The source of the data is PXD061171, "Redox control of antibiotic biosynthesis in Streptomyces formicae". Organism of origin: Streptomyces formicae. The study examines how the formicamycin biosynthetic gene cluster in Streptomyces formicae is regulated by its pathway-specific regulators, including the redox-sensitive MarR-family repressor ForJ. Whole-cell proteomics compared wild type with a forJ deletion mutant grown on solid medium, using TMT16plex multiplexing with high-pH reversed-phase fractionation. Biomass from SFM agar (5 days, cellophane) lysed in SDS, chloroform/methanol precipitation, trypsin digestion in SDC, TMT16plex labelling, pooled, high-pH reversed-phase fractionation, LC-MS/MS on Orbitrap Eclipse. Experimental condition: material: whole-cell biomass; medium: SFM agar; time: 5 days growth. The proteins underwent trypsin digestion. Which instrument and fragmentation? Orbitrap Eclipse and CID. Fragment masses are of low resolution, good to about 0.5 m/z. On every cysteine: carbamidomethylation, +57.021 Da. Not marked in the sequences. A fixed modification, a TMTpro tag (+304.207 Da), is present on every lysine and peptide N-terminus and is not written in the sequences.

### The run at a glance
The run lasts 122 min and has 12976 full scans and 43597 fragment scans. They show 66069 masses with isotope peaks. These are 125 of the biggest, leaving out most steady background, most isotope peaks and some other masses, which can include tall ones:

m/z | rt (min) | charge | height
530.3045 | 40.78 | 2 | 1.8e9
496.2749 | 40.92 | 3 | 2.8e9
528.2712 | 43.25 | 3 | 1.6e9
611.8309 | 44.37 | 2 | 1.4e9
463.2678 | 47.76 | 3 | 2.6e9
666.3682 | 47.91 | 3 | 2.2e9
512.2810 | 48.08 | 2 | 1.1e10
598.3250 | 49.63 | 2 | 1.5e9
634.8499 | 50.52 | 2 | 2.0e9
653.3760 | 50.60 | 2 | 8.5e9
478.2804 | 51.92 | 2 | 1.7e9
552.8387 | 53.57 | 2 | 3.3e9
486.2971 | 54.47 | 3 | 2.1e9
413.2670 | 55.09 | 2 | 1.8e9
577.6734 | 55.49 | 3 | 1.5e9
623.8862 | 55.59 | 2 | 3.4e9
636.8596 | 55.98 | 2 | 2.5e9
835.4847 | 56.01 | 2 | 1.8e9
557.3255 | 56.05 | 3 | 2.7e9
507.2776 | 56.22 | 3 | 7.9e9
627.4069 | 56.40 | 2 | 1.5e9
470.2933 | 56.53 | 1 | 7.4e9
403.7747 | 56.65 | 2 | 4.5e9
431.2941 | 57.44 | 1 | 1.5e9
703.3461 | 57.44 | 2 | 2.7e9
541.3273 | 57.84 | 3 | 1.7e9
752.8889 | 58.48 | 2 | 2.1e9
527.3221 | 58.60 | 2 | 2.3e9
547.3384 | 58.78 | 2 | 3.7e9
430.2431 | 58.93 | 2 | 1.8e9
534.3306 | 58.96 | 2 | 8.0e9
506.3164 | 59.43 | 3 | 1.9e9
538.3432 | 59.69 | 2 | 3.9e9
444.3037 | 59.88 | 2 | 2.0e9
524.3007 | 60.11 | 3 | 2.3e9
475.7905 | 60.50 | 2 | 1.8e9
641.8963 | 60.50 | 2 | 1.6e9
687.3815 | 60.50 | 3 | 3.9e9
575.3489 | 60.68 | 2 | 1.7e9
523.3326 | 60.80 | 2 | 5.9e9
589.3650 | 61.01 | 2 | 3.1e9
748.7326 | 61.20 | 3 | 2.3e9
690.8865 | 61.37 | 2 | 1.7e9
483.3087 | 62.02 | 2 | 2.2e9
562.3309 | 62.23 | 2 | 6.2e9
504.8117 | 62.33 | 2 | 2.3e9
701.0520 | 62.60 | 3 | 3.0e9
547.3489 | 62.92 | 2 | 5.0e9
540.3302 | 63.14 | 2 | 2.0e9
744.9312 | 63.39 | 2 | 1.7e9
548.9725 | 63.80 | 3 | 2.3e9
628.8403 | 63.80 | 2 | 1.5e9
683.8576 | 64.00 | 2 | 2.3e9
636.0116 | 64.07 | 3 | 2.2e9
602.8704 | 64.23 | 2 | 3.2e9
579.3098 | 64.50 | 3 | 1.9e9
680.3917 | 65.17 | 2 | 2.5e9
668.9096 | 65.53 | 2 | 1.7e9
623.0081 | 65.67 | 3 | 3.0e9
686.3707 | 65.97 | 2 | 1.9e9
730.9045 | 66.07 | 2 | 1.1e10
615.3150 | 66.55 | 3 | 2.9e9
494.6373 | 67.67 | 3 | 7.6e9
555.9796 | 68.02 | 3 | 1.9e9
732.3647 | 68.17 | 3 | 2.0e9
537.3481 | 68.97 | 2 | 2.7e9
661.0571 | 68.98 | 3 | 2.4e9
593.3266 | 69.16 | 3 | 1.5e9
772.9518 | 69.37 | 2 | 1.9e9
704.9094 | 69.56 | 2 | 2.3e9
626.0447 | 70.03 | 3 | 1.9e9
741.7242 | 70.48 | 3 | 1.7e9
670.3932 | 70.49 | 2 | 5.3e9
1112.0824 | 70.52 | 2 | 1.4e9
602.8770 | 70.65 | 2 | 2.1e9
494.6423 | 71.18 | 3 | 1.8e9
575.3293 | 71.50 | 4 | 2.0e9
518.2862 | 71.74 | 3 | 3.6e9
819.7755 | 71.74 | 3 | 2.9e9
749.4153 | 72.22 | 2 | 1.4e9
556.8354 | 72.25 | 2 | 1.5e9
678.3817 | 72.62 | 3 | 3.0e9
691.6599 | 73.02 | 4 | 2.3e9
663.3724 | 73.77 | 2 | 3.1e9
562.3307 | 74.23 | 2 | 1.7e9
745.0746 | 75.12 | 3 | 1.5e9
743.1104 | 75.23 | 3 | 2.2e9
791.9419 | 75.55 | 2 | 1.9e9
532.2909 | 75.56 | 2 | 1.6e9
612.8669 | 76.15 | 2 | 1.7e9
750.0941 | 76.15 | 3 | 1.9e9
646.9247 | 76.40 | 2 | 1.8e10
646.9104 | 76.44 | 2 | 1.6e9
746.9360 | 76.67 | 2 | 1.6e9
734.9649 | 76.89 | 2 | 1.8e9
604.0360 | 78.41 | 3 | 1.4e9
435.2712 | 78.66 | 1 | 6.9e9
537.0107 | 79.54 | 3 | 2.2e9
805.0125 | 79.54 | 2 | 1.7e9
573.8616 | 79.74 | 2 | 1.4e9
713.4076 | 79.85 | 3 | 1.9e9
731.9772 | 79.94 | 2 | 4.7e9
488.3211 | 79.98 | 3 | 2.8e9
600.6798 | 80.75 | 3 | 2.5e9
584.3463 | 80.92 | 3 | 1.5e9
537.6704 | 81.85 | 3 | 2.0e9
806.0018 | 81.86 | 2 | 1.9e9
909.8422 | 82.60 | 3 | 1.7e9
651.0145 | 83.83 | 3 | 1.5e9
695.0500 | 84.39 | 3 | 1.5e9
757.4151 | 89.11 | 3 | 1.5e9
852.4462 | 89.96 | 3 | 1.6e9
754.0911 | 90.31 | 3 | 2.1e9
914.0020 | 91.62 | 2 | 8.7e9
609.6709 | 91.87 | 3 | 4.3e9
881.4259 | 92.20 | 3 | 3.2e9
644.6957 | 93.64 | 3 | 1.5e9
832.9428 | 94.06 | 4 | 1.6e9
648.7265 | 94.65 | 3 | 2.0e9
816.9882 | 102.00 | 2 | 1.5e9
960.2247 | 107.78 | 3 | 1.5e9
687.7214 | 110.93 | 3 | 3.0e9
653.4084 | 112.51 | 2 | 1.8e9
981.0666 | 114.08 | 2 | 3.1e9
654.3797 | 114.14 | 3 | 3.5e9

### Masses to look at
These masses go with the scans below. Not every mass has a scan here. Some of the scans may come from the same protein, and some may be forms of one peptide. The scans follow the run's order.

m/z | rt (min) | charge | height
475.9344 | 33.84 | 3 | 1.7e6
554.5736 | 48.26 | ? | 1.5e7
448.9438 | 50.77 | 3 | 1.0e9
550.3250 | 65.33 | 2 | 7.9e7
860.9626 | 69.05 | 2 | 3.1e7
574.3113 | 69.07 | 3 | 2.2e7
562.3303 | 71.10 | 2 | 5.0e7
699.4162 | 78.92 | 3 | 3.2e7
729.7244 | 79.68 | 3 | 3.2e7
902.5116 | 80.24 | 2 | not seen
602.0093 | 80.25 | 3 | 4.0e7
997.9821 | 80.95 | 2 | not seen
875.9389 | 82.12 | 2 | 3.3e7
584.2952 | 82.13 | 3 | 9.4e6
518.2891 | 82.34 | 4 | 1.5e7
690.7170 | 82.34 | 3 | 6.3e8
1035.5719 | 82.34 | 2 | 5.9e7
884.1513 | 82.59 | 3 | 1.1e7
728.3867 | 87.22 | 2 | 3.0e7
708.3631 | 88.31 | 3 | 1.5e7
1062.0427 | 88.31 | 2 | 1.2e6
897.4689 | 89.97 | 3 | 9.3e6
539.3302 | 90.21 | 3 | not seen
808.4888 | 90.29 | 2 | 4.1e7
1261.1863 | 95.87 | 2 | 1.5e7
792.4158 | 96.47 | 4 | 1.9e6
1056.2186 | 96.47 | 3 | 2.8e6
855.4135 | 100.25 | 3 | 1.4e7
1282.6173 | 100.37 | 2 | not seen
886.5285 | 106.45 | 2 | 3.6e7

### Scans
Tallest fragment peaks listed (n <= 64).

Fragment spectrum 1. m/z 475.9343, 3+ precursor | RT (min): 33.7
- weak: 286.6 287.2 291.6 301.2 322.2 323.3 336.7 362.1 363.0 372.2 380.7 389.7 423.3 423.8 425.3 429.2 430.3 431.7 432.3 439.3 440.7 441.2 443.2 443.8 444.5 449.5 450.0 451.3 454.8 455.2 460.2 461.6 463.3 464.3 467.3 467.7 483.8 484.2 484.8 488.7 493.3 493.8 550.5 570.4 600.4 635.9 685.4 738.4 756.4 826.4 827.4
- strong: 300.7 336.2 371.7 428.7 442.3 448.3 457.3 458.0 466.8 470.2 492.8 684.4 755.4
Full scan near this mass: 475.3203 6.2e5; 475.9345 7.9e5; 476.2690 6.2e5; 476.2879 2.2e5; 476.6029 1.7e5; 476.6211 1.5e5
Assignment: GTHAANGAPIGR
Reliability: very high
From: Transcriptional regulator, TetR family (KY5_2252c, A0A291Q654)
Identified fragments: y4 = 442.3, y6 = 570.4, y7 = 684.4, y8 = 755.4, y9 = 826.4, b2 = 463.3, b3 = 600.4, b3^2 = 300.7, b4^2 = 336.2, b5^2 = 371.7, b6^2 = 428.7, b7^2 = 457.3, b8^2 = 492.8, y4-NH3 = 425.3, y8-NH3 = 738.4, b7-H2O^2 = 448.3, parent-H2O^3 = 470.2, y4+i = 443.2, y7+i = 685.4, y8+i = 756.4

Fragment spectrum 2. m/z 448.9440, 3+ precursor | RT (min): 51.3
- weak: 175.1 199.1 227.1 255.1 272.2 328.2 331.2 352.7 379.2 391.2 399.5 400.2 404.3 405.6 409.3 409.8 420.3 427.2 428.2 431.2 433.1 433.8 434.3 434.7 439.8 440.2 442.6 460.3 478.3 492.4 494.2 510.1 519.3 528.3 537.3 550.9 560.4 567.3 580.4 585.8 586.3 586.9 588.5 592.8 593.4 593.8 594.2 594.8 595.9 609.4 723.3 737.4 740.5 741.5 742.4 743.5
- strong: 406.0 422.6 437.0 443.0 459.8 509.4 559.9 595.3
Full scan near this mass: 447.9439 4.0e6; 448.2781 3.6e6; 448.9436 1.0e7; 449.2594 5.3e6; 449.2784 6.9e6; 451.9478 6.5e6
Assignment: unassigned

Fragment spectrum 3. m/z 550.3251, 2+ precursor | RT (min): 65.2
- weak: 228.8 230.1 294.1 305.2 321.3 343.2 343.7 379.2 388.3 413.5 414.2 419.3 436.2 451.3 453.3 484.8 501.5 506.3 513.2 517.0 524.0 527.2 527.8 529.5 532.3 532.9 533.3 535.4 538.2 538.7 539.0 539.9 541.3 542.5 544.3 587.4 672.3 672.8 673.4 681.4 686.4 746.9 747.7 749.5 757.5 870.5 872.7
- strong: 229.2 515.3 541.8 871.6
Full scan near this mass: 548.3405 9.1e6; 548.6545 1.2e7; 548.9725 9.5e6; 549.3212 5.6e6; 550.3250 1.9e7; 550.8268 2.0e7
Assignment: NPAVANPL
Reliability: very high
From: Catalase-peroxidase (katG, A0A291Q0V3)
Identified fragments: y2 = 229.2, y3 = 343.2, y4 = 414.2, y5 = 513.2, y7 = 681.4, b1 = 419.3, b3 = 587.4, b4 = 686.4, b5 = 757.5, b6 = 871.6, parent-H2O^2 = 541.3, b6+i = 872.7

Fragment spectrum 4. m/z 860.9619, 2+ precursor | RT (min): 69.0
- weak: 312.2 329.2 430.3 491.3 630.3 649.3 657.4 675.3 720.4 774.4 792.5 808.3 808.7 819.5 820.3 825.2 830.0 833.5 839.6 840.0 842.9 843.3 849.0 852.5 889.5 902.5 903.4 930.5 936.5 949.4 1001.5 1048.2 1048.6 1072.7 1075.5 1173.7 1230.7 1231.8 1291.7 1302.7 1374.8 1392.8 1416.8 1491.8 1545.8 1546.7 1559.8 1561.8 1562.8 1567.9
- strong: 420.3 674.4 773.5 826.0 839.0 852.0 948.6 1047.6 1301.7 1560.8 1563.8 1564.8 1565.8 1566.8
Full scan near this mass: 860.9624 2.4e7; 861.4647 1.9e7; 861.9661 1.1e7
Assignment: DAGTAVEVPFTPGR
Reliability: very high
From: Catalase-peroxidase (katG, A0A291Q0V3)
Identified fragments: y3 = 329.2, y4 = 430.3, y6 = 674.4, y7 = 773.5, y8 = 902.5, y9 = 1001.5, y10 = 1072.7, y11 = 1173.7, y12 = 1230.7, y13 = 1301.7, b1 = 420.3, b2 = 491.3, b4 = 649.3, b5 = 720.4, b6 = 819.5, b7 = 948.6, b8 = 1047.6, b10 = 1291.7, b11 = 1392.8, b13 = 1546.7, y3-NH3 = 312.2, y6-NH3 = 657.4, b7-H2O = 930.5, b11-H2O = 1374.8, parent-H2O^2 = 852.0, y6+i = 675.3, y7+i = 774.4, b6+i = 820.3, y8+i = 903.4, b7+i = 949.4, y12+i = 1231.8, y13+i = 1302.7

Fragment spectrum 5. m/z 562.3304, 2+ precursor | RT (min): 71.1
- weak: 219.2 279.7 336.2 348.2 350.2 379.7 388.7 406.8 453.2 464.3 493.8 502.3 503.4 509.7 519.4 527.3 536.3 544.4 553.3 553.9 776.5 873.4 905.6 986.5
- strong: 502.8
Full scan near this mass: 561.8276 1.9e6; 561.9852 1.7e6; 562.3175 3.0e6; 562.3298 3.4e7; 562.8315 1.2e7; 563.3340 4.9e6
Assignment: ITSGLEVT
Reliability: moderate
Other contenders: LTSGIEVT, very low
From: Catalase-peroxidase (katG, A0A291Q0V3), if the peptide is right
Identified fragments (first sequence): y2 = 219.2, b2 = 519.4, b5 = 776.5, b6 = 905.6, b2-NH3 = 502.3, parent-H2O^2 = 553.3

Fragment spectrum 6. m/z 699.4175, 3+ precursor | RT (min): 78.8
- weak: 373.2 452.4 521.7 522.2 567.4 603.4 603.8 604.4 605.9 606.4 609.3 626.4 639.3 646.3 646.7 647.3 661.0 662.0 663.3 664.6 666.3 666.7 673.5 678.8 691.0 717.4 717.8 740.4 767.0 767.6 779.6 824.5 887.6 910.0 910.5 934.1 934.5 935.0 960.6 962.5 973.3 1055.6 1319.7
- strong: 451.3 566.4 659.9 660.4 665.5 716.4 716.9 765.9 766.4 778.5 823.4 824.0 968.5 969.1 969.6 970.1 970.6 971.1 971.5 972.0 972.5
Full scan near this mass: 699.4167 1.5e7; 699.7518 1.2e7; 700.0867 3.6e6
Assignment: GNRLPAEYLLVDK
Reliability: very high
From: Catalase-peroxidase (katG, A0A291Q0V3)
Identified fragments: y1 = 451.3, y2 = 566.4, y3 = 665.5, y4 = 778.5, b4^2 = 373.2, b7^2 = 522.2, b8^2 = 603.4, b9^2 = 660.4, b10^2 = 716.9, b11^2 = 766.4, b12^2 = 823.4, y3-H2O = 647.3, y1+i = 452.4, y2+i = 567.4, y3+i = 666.3, y4+i = 779.6

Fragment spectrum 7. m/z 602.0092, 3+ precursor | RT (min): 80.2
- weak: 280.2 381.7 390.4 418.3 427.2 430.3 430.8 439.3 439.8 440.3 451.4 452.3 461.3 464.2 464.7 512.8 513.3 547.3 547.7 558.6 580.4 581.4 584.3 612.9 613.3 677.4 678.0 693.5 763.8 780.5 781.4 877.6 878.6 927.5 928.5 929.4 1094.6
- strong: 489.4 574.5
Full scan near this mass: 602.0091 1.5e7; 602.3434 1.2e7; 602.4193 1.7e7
Assignment: GPASYFPSIEK
Reliability: very high
From: DUF4287 domain-containing protein (KY5_0400c, A0A291Q1N6)
Identified fragments: y1 = 451.4, y2 = 580.4, y5 = 877.6, y5^2 = 439.3, b6 = 927.5, b6^2 = 464.2, b8-H2O^2 = 547.3, y1+i = 452.3, y2+i = 581.4

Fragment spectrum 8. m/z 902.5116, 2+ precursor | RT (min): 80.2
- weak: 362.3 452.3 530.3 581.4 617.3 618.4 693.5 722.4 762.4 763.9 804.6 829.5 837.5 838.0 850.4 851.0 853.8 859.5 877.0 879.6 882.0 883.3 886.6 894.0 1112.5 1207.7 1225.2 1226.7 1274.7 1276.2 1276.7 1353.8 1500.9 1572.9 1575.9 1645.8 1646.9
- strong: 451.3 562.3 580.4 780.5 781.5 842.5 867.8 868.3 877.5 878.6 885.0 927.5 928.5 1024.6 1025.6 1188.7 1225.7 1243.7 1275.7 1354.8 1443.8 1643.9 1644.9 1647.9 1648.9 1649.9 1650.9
Same neutral mass as scan 7, at another charge and at about the same time. Recurring here: scan 7's b6, y1, y2 and y5.
Assignment: GPASYFPSIEK
Reliability: very high
From: DUF4287 domain-containing protein (KY5_0400c, A0A291Q1N6)
Identified fragments: y1 = 451.3, y2 = 580.4, y3 = 693.5, y5 = 877.5, y6 = 1024.6, y8 = 1274.7, y10^2 = 722.4, b1 = 362.3, b3 = 530.3, b4 = 617.3, b6 = 927.5, b10 = 1353.8, y2-H2O = 562.3, y5-H2O = 859.5, b5-H2O = 762.4, y4 or b5 = 780.5, y1+i = 452.3, y2+i = 581.4, b4+i = 618.4

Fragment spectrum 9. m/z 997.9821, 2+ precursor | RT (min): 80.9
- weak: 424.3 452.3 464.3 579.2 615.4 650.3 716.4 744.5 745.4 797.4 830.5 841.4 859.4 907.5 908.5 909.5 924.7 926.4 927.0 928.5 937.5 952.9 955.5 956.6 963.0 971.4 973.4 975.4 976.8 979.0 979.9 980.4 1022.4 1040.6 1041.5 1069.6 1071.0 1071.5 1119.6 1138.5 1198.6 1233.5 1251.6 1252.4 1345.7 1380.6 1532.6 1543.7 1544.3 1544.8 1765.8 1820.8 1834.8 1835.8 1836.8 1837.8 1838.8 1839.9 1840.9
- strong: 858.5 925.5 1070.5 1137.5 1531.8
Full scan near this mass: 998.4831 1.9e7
Assignment: FYENPDQFADAFAR
Reliability: very high
From: Catalase-peroxidase (katG, A0A291Q0V3)
Identified fragments: y4 = 464.3, y5 = 579.2, y6 = 650.3, y7 = 797.4, y8 = 925.5, y9 = 1040.6, y10 = 1137.5, y11 = 1251.6, y12 = 1380.6, y13 = 1543.7, b1 = 452.3, b2 = 615.4, b3 = 744.5, b4 = 858.5, b5 = 955.5, b6 = 1070.5, b7 = 1198.6, b8 = 1345.7, b10 = 1531.8, b13 = 1820.8, y8-H2O = 907.5, y8-NH3 = 908.5, y10-H2O = 1119.6, y11-H2O = 1233.5, b4-NH3 = 841.4, b5-H2O = 937.5, a1 = 424.3, a3 = 716.4, a4 = 830.5, b3+i = 745.4, b4+i = 859.4, y8-NH3+i = 909.5, y8+i = 926.4, b5+i = 956.6, y9+i = 1041.5, y10+i = 1138.5, y11+i = 1252.4, b10+i = 1532.6

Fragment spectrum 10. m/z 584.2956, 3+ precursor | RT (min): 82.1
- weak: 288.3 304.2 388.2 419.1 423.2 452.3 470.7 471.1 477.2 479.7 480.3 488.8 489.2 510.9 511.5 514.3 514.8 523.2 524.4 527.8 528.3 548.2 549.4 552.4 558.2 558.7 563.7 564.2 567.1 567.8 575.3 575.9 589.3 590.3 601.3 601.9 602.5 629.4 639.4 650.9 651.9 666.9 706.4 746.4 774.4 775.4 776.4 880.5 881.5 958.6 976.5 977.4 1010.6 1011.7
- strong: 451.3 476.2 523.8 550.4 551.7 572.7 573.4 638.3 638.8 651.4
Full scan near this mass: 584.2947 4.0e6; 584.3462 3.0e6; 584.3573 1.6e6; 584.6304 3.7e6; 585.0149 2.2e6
Assignment: WGPETTWLGDER
Reliability: very high
From: Catalase-peroxidase (katG, A0A291Q0V3)
Identified fragments: y2 = 304.2, y3 = 419.1, y4 = 476.2, y5 = 589.3, y6 = 775.4, y6^2 = 388.2, y8 = 977.4, b2 = 548.2, b4 = 774.4, b6 = 976.5, b8^2 = 638.8, b9^2 = 666.9, b6-H2O^2 = 479.7, b7-H2O^2 = 572.7, y4+i = 477.2, y6+i = 776.4

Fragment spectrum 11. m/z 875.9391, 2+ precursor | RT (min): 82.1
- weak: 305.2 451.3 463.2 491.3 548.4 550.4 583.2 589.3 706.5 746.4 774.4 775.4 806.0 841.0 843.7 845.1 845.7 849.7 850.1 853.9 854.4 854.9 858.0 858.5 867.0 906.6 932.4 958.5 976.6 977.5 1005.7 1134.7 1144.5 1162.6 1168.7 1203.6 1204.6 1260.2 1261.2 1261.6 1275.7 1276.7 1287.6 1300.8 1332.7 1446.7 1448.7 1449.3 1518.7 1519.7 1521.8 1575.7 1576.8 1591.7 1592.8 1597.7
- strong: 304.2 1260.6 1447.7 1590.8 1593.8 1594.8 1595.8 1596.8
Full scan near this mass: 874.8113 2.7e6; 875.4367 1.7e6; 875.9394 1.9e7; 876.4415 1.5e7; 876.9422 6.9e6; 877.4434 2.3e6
Same neutral mass as scan 10, in a different charge state and at about the same time. Shared peaks include that scan's b2, b4, b6, y2, y5 and y8.
Assignment: WGPETTWLGDER
Reliability: very high
From: Catalase-peroxidase (katG, A0A291Q0V3)
Identified fragments: y2 = 304.2, y5 = 589.3, y8 = 977.5, y10 = 1203.6, y11 = 1260.6, b1 = 491.3, b2 = 548.4, b4 = 774.4, b6 = 976.6, b7 = 1162.6, b8 = 1275.7, b9 = 1332.7, b10 = 1447.7, b11 = 1576.8, b6-H2O = 958.5, a1 = 463.2, a4 = 746.4, parent-H2O^2 = 867.0, y10+i = 1204.6, b8+i = 1276.7, b10+i = 1448.7

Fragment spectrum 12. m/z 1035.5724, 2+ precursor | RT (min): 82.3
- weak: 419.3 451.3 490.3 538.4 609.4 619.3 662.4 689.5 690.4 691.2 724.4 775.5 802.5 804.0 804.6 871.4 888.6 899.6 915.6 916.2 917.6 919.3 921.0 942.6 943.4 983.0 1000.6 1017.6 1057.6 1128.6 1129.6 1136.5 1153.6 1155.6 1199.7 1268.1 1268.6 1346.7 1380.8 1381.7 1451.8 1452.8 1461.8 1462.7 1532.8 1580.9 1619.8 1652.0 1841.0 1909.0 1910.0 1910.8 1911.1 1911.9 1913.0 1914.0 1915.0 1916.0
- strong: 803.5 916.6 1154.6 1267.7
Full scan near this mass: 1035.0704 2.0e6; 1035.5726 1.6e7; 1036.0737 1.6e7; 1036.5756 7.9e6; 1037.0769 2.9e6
Assignment: NAEAIIPDAFDASK
Reliability: very high
From: Catalase-peroxidase (katG, A0A291Q0V3)
Identified fragments: y1 = 451.3, y2 = 538.4, y3 = 609.4, y4 = 724.4, y5 = 871.4, y6 = 942.6, y8 = 1154.6, y9 = 1267.7, y10 = 1380.8, y11 = 1451.8, y12 = 1580.9, y13 = 1652.0, b1 = 419.3, b2 = 490.3, b3 = 619.3, b4 = 690.4, b5 = 803.5, b6 = 916.6, b8 = 1128.6, b9 = 1199.7, b10 = 1346.7, b11 = 1461.8, b12 = 1532.8, b13 = 1619.8, y8-H2O = 1136.5, b6-NH3 = 899.6, a5 = 775.5, b4+i = 691.2, b6+i = 917.6, y6+i = 943.4, b8+i = 1129.6, y8+i = 1155.6, y10+i = 1381.7, y11+i = 1452.8, b11+i = 1462.7

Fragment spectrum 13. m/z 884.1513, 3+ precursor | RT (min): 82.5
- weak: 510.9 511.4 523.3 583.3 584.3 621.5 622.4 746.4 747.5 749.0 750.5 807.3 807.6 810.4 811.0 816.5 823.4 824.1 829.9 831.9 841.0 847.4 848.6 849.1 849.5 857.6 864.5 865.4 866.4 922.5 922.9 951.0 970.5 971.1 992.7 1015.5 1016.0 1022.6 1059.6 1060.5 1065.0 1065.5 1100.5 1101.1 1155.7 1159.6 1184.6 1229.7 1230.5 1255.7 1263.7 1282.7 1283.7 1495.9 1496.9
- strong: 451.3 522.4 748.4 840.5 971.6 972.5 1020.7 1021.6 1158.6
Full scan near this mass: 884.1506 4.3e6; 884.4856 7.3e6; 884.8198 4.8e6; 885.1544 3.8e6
Assignment: YGVM(+15.99)SIPTLNVYQGGEVAK
Reliability: very high
From: Thioredoxin (KY5_4054, A0A291QBS1)
Identified fragments: y1 = 451.3, y2 = 522.4, y3 = 621.5, y4 = 750.5, y5 = 807.6, y6 = 864.5, y7 = 992.7, y8 = 1155.7, y13^2 = 841.0, b6 = 971.6, b9 = 1282.7, b11 = 1495.9, b11^2 = 748.4, b12^2 = 829.9, b14^2 = 922.5, b15^2 = 951.0, b16^2 = 1015.5, b17^2 = 1065.0, b18^2 = 1100.5, y6-NH3 = 847.4, y2+i = 523.3, y3+i = 622.4, y6+i = 865.4, b6+i = 972.5, b9+i = 1283.7, b11+i = 1496.9

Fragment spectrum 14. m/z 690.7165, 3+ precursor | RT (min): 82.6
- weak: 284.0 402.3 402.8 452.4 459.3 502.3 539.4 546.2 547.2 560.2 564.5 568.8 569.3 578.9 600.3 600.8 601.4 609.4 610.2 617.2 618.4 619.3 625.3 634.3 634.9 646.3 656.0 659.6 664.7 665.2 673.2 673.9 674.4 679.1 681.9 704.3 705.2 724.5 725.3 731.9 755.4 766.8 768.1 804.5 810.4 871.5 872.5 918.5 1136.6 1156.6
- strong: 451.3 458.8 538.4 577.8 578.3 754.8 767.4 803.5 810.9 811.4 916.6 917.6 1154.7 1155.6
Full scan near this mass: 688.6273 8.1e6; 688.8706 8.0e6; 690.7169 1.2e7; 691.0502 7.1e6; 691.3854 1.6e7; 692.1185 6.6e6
The same neutral mass as scan 12, at another charge and at about the same time. Shared peaks include scan 12's b5, b6, y1, y2, y3, y4, y5 and y8.
Assignment: NAEAIIPDAFDASK
Reliability: very high
From: Catalase-peroxidase (katG, A0A291Q0V3)
Identified fragments: y1 = 451.3, y2 = 538.4, y3 = 609.4, y4 = 724.5, y5 = 871.5, y8 = 1154.7, y8^2 = 577.8, y9^2 = 634.3, b5 = 803.5, b5^2 = 402.3, b6 = 916.6, b6^2 = 458.8, b9^2 = 600.3, b10^2 = 673.9, b11^2 = 731.9, b12^2 = 767.4, b13^2 = 810.9, y8-H2O = 1136.6, y8-H2O^2 = 568.8, y10-H2O^2 = 681.9, y1+i = 452.4, y2+i = 539.4, y3+i = 610.2, y4+i = 725.3, b5+i = 804.5, y5+i = 872.5, b6+i = 917.6, y8+i = 1155.6

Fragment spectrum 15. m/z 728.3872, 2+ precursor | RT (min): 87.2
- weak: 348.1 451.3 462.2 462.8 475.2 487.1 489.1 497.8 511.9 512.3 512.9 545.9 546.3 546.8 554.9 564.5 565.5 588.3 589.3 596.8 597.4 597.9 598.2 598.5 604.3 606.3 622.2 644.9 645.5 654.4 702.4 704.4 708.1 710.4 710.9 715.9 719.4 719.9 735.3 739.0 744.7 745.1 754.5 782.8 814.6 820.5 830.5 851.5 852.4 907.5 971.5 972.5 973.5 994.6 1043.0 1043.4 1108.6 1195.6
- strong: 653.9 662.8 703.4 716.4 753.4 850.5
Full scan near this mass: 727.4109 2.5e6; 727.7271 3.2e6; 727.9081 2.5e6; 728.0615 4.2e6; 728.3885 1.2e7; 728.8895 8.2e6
Assignment: ADLVFGSNSEL
Reliability: very high
From: Catalase-peroxidase (katG, A0A291Q0V3)
Identified fragments: y3 = 348.1, y4 = 462.2, y6 = 606.3, y7 = 753.4, y8 = 852.4, b3 = 604.3, b4 = 703.4, b5 = 850.5, b6 = 907.5, b7 = 994.6, b8 = 1108.6, b9 = 1195.6, y6-H2O = 588.3, y7-H2O = 735.3, parent-H2O^2 = 719.4, b4+i = 704.4, y7+i = 754.5, b5+i = 851.5

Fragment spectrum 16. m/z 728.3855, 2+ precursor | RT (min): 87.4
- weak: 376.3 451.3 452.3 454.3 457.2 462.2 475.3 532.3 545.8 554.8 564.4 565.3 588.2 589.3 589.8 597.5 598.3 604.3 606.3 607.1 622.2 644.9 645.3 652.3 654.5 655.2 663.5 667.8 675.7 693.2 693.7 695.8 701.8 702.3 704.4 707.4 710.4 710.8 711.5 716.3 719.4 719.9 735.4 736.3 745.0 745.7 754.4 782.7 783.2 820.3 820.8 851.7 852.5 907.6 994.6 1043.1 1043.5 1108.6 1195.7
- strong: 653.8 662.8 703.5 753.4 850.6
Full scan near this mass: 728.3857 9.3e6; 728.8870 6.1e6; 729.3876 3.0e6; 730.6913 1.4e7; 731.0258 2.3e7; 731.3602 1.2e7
Same precursor as scan 15 and at about the same time. Shared peaks include scan 15's b6, b7, b8, b9, y4, y6, y7 and y8.
Assignment: ADLVFGSNSEL
Reliability: very high
From: Catalase-peroxidase (katG, A0A291Q0V3)
Identified fragments: y4 = 462.2, y6 = 606.3, y7 = 753.4, y8 = 852.5, b1 = 376.3, b3 = 604.3, b4 = 703.5, b5 = 850.6, b6 = 907.6, b7 = 994.6, b8 = 1108.6, b9 = 1195.7, y5-NH3 = 532.3, y6-NH3 = 589.3, y7-H2O = 735.4, y7-NH3 = 736.3, parent-H2O^2 = 719.4, y6+i = 607.1, b4+i = 704.4, y7+i = 754.4, b5+i = 851.7

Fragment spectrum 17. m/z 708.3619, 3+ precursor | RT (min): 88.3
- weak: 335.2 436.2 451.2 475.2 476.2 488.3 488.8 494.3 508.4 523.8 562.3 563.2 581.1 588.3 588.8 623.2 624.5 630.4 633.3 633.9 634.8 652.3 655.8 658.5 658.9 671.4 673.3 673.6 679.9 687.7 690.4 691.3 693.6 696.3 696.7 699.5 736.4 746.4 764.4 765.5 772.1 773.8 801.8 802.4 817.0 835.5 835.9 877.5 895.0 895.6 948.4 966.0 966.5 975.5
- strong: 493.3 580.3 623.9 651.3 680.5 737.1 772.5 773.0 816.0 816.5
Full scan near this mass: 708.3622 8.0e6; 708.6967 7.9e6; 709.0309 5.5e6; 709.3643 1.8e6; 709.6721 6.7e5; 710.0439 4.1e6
Assignment: DAGAAEGVAEALLASGTCR
Reliability: very high
From: 4-diphosphocytidyl-2-C-methyl-D-erythritol kinase (ispE, A0A291QA46)
Identified fragments: y2 = 335.2, y3 = 436.2, y4 = 493.3, y5 = 580.3, y6 = 651.3, y7 = 764.4, y8 = 877.5, y12^2 = 624.5, b5 = 690.4, b8 = 975.5, b8^2 = 488.3, b9^2 = 523.8, b10^2 = 588.3, b11^2 = 623.9, b12^2 = 680.5, b13^2 = 737.1, b14^2 = 772.5, b15^2 = 816.0, y5-H2O = 562.3, y6-H2O = 633.3, y7-H2O = 746.4, y4-H2O or y9^2 = 475.2, y4+i = 494.3, y5+i = 581.1, y6+i = 652.3, b5+i = 691.3, y7+i = 765.5

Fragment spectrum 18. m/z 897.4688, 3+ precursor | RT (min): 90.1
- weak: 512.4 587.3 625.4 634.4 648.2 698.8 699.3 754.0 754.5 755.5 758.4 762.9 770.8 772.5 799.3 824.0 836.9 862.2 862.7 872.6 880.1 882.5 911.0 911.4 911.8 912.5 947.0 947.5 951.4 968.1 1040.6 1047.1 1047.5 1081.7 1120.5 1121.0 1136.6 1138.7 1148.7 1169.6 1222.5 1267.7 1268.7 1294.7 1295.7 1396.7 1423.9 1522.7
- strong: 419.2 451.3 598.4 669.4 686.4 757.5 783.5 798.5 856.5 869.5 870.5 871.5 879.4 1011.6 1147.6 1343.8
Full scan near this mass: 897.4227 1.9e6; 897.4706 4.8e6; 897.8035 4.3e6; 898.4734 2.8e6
Against scan 3, the neutral mass is about 1590.75 Da heavier. Shared peaks include that scan's b1, b3, b4, b5 and b6.
Assignment: NPAVANPLGEEFDYAEAFK
Reliability: very high
From: Catalase-peroxidase (katG, A0A291Q0V3)
Identified fragments: y1 = 451.3, y2 = 598.4, y3 = 669.4, y4 = 798.5, y5 = 869.5, y7 = 1147.6, y8 = 1294.7, y9 = 1423.9, y12^2 = 862.2, y18^2 = 1136.6, b1 = 419.2, b3 = 587.3, b4 = 686.4, b5 = 757.5, b6 = 871.5, b8 = 1081.7, b9 = 1138.7, b10 = 1267.7, b10^2 = 634.4, b11 = 1396.7, b11^2 = 698.8, b12^2 = 772.5, b14^2 = 911.4, b15^2 = 947.0, b16^2 = 1011.6, b17^2 = 1047.1, b18^2 = 1120.5, b10-H2O^2 = 625.4, b5+i = 758.4, y4+i = 799.3, y5+i = 870.5, b6+i = 872.6, y7+i = 1148.7, b10+i = 1268.7, y8+i = 1295.7

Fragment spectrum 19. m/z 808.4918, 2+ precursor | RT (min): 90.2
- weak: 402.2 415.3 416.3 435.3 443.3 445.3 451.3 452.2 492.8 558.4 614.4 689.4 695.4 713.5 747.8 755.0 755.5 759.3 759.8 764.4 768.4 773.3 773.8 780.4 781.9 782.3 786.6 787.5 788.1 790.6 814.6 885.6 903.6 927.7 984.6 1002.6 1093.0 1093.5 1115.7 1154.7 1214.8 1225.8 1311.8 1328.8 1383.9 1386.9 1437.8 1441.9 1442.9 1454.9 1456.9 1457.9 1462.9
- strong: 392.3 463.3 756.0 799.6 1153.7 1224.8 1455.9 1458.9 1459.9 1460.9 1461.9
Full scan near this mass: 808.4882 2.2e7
Assignment: SAPELTVLVGGLR
Reliability: very high
From: Catalase-peroxidase (katG, A0A291Q0V3)
Identified fragments: y4 = 402.2, y6 = 614.4, y7 = 713.5, y8 = 814.6, y9 = 927.7, y11 = 1153.7, y12 = 1224.8, b1 = 392.3, b2 = 463.3, b4 = 689.4, b6 = 903.6, b7 = 1002.6, b8 = 1115.7, b9 = 1214.8, b11 = 1328.8, b12 = 1441.9, b2-H2O = 445.3, b6-H2O = 885.6, b7-H2O = 984.6, a2 = 435.3, parent-H2O^2 = 799.6, y11+i = 1154.7, y12+i = 1225.8, b12+i = 1442.9

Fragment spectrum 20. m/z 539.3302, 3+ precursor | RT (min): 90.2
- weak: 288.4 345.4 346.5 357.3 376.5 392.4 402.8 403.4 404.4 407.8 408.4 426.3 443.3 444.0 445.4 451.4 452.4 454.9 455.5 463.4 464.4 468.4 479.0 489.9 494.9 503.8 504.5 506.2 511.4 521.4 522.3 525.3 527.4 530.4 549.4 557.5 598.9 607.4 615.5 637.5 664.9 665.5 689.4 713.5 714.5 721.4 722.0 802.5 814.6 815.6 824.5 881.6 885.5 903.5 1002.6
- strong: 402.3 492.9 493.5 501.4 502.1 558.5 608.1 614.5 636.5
The same neutral mass as scan 19, at another charge and at about the same time. Shared peaks include that scan's b1, b4, b6, b7, y4, y6, y7 and y8.
Assignment: SAPELTVLVGGLR
Reliability: very high
From: Catalase-peroxidase (katG, A0A291Q0V3)
Identified fragments: y4 = 402.3, y5 = 501.4, y6 = 614.5, y7 = 713.5, y8 = 814.6, b1 = 392.4, b4 = 689.4, b5 = 802.5, b6 = 903.5, b6^2 = 452.4, b7 = 1002.6, b7^2 = 502.1, b8^2 = 558.5, b9^2 = 608.1, b10^2 = 636.5, b11^2 = 664.9, b6-H2O = 885.5, b6-H2O^2 = 443.3, b7-H2O^2 = 492.9, b8-H2O^2 = 549.4, b4^2 or y3 = 345.4, y6+i = 615.5, y7+i = 714.5, y8+i = 815.6

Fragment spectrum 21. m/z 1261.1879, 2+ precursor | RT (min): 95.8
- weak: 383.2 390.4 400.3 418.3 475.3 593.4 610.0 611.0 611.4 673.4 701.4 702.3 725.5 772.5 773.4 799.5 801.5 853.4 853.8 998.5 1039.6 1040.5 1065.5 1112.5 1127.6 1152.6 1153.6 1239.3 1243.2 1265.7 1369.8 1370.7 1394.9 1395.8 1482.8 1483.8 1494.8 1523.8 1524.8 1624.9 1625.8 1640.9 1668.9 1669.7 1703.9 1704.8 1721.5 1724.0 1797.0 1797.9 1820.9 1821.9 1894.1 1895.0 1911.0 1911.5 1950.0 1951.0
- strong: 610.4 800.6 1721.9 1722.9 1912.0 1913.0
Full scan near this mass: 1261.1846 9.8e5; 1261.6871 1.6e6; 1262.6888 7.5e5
Assignment: LGPEVPTEELLWQDPLPQR
Reliability: very high
From: Catalase-peroxidase (katG, A0A291Q0V3)
Identified fragments: y3 = 400.3, y5 = 610.4, y6 = 725.5, y7 = 853.4, y8 = 1039.6, y9 = 1152.6, y11 = 1394.9, y12 = 1523.8, y13 = 1624.9, y14 = 1721.9, y15 = 1820.9, b1 = 418.3, b2 = 475.3, b4 = 701.4, b5 = 800.6, b8 = 1127.6, b10 = 1369.8, b11 = 1482.8, b12 = 1668.9, b13 = 1797.0, b14 = 1912.0, y3-NH3 = 383.2, y14-H2O = 1703.9, y14-NH3 = 1704.8, b14-H2O = 1894.1, a1 = 390.4, a4 = 673.4, a5 = 772.5, a12 = 1640.9, b4+i = 702.3, b5+i = 801.5, y8+i = 1040.5, y9+i = 1153.6, b10+i = 1370.7, y11+i = 1395.8, b11+i = 1483.8, y12+i = 1524.8, y13+i = 1625.8, y14+i = 1722.9, b13+i = 1797.9, y15+i = 1821.9, b14+i = 1913.0

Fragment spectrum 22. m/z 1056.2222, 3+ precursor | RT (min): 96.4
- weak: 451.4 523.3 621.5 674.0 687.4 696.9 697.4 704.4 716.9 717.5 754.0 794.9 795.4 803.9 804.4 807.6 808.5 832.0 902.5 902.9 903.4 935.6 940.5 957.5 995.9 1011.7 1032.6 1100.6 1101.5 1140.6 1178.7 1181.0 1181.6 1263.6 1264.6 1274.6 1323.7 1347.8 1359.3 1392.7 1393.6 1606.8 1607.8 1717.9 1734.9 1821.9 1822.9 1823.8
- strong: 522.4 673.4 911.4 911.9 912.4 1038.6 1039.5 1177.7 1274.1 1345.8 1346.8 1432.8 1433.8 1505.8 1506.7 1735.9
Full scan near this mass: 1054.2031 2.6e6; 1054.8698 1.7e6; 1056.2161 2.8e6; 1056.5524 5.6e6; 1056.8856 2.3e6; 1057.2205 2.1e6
Assignment: NLFEYEYELTQSPAGANQWVAK
Reliability: high
From: Catalase-peroxidase (katG, A0A291Q0V3)
Identified fragments: y1 = 451.4, y2 = 522.4, y3 = 621.5, y4 = 807.6, y5 = 935.6, y8 = 1177.7, y10 = 1345.8, y10^2 = 673.4, y11 = 1432.8, y11^2 = 716.9, b6 = 1100.6, b7 = 1263.6, b8 = 1392.7, b9 = 1505.8, b10 = 1606.8, b11 = 1734.9, b12 = 1821.9, b12^2 = 911.9, y6-NH3 = 1032.6, b11-NH3 = 1717.9, b12-H2O^2 = 902.5, b19-H2O^2 = 1264.6, y2+i = 523.3, b6+i = 1101.5, y8+i = 1178.7, y10+i = 1346.8, b8+i = 1393.6, y11+i = 1433.8, b9+i = 1506.7, b10+i = 1607.8

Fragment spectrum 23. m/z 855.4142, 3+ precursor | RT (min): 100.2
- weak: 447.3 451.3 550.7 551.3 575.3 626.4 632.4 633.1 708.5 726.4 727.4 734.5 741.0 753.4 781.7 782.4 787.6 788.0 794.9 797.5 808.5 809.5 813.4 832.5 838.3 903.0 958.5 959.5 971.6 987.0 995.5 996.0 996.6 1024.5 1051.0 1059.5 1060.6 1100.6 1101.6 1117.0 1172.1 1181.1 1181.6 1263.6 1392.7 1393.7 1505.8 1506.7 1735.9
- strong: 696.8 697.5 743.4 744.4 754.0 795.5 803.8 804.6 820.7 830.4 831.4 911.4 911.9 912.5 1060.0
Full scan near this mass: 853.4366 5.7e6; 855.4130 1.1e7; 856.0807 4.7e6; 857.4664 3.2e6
Compared with scan 22, the neutral mass is about 602.42 Da lighter. The peaks in common include scan 22's b6, b7, b8, b9 and b12^2. Moved by the same mass: scan 22's y8 to 575.3 (y5 here), y10 to 743.4 (y7 here), y11 to 830.4 (y8 here).
Assignment: NLFEYEYELTQSPAGANQW
Reliability: high
From: Catalase-peroxidase (katG, A0A291Q0V3)
Identified fragments: y3 = 447.3, y5 = 575.3, y7 = 743.4, y8 = 830.4, y9 = 958.5, y10 = 1059.5, b4 = 808.5, b5 = 971.6, b6 = 1100.6, b7 = 1263.6, b7^2 = 632.4, b8 = 1392.7, b8^2 = 696.8, b9 = 1505.8, b9^2 = 753.4, b10^2 = 803.8, b12^2 = 911.9, b14^2 = 995.5, b16^2 = 1060.0, b17^2 = 1117.0, b18^2 = 1181.1, y7-NH3 = 726.4, y8-NH3 = 813.4, b10-H2O^2 = 794.9, y7+i = 744.4, y8+i = 831.4, y9+i = 959.5, b6+i = 1101.6, b9+i = 1506.7

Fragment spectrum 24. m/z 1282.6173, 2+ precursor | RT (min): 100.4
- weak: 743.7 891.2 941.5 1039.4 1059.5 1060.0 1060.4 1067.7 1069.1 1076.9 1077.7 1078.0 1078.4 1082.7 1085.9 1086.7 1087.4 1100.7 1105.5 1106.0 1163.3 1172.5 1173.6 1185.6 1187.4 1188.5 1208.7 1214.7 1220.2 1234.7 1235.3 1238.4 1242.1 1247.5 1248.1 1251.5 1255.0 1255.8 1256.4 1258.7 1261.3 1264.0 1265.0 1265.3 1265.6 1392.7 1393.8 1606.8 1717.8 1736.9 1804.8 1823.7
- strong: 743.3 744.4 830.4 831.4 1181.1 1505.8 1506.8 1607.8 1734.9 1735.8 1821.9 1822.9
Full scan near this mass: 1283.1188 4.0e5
The same neutral mass as scan 23, at another charge and at about the same time. The peaks in common include that scan's b8, b9, y7, y8 and y10.
Assignment: NLFEYEYELTQSPAGANQW
Reliability: high
From: Catalase-peroxidase (katG, A0A291Q0V3)
Identified fragments: y7 = 743.3, y8 = 830.4, y10 = 1059.5, y11 = 1172.5, b8 = 1392.7, b9 = 1505.8, b10 = 1606.8, b11 = 1734.9, b12 = 1821.9, y9-NH3 = 941.5, b6-H2O = 1082.7, b11-NH3 = 1717.8, b12-NH3 = 1804.8, y8+i = 831.4, y11+i = 1173.6, b8+i = 1393.8

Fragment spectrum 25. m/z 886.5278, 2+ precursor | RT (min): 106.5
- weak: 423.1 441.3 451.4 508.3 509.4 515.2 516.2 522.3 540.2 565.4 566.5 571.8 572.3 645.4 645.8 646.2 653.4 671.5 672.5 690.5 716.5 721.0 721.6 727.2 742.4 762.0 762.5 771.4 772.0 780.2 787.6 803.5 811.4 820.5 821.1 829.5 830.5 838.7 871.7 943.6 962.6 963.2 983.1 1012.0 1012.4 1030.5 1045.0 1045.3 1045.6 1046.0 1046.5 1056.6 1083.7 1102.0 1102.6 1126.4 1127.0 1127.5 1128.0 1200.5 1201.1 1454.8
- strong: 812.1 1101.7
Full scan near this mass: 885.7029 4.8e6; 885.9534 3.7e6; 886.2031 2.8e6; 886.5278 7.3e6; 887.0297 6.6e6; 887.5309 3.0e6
Assignment: ANLLNLSAPELTVL
Reliability: high
From: Catalase-peroxidase (katG, A0A291Q0V3)
Identified fragments: y6 = 671.5, y7 = 742.4, y8 = 829.5, b6 = 943.6, b7 = 1030.5, b8 = 1101.7, b8-H2O = 1083.7, y6+i = 672.5

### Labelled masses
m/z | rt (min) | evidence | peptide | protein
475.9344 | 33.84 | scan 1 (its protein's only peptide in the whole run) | GTHAANGAPIGR | Transcriptional regulator, TetR family (A0A291Q654) (rests on one peptide)
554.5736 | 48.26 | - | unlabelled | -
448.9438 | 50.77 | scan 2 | unlabelled | -
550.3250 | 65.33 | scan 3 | NPAVANPL | katG
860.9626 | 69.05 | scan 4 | DAGTAVEVPFTPGR | katG
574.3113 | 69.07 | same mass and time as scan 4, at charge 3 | DAGTAVEVPFTPGR | katG
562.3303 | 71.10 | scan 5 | ITSGLEVT (uncertain) | katG, if the peptide is right
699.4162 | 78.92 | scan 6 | GNRLPAEYLLVDK | katG
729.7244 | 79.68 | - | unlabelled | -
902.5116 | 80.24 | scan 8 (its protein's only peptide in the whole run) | GPASYFPSIEK | DUF4287 domain-containing protein (A0A291Q1N6) (rests on one peptide)
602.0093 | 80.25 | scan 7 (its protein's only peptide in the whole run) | GPASYFPSIEK | DUF4287 domain-containing protein (A0A291Q1N6) (rests on one peptide)
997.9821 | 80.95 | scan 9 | FYENPDQFADAFAR | katG
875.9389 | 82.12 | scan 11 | WGPETTWLGDER | katG
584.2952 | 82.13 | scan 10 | WGPETTWLGDER | katG
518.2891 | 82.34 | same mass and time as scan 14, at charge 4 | NAEAIIPDAFDASK | katG
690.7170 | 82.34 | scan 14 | NAEAIIPDAFDASK | katG
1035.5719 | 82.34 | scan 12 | NAEAIIPDAFDASK | katG
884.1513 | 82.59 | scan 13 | YGVM(+15.99)SIPTLNVYQGGEVAK | Thioredoxin (A0A291QBS1)
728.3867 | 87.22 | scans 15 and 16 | ADLVFGSNSEL | katG
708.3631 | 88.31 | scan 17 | DAGAAEGVAEALLASGTCR | ispE
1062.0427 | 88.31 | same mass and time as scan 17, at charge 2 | DAGAAEGVAEALLASGTCR | ispE
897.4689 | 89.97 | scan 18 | NPAVANPLGEEFDYAEAFK | katG
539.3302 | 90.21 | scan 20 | SAPELTVLVGGLR | katG
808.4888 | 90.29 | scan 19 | SAPELTVLVGGLR | katG
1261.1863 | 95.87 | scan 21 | LGPEVPTEELLWQDPLPQR | katG
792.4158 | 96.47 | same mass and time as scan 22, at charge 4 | NLFEYEYELTQSPAGANQWVAK | katG
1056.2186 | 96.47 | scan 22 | NLFEYEYELTQSPAGANQWVAK | katG
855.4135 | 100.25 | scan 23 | NLFEYEYELTQSPAGANQW | katG
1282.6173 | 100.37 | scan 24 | NLFEYEYELTQSPAGANQW | katG
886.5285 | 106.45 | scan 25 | ANLLNLSAPELTVL | katG

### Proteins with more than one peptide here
- Scans 3, 4, 6, 9, 10, 11, 12, 14, 15, 16, 18, 19, 20, 21, 22, 23, 24 and 25: 13 peptides of Catalase-peroxidase (katG, A0A291Q0V3). These scans cover residues 52-70, 200-211, 337-372, 398-411, 428-446, 556-569, 599-630 and 693-703 of its 739 residues. Scan 5 may belong here too.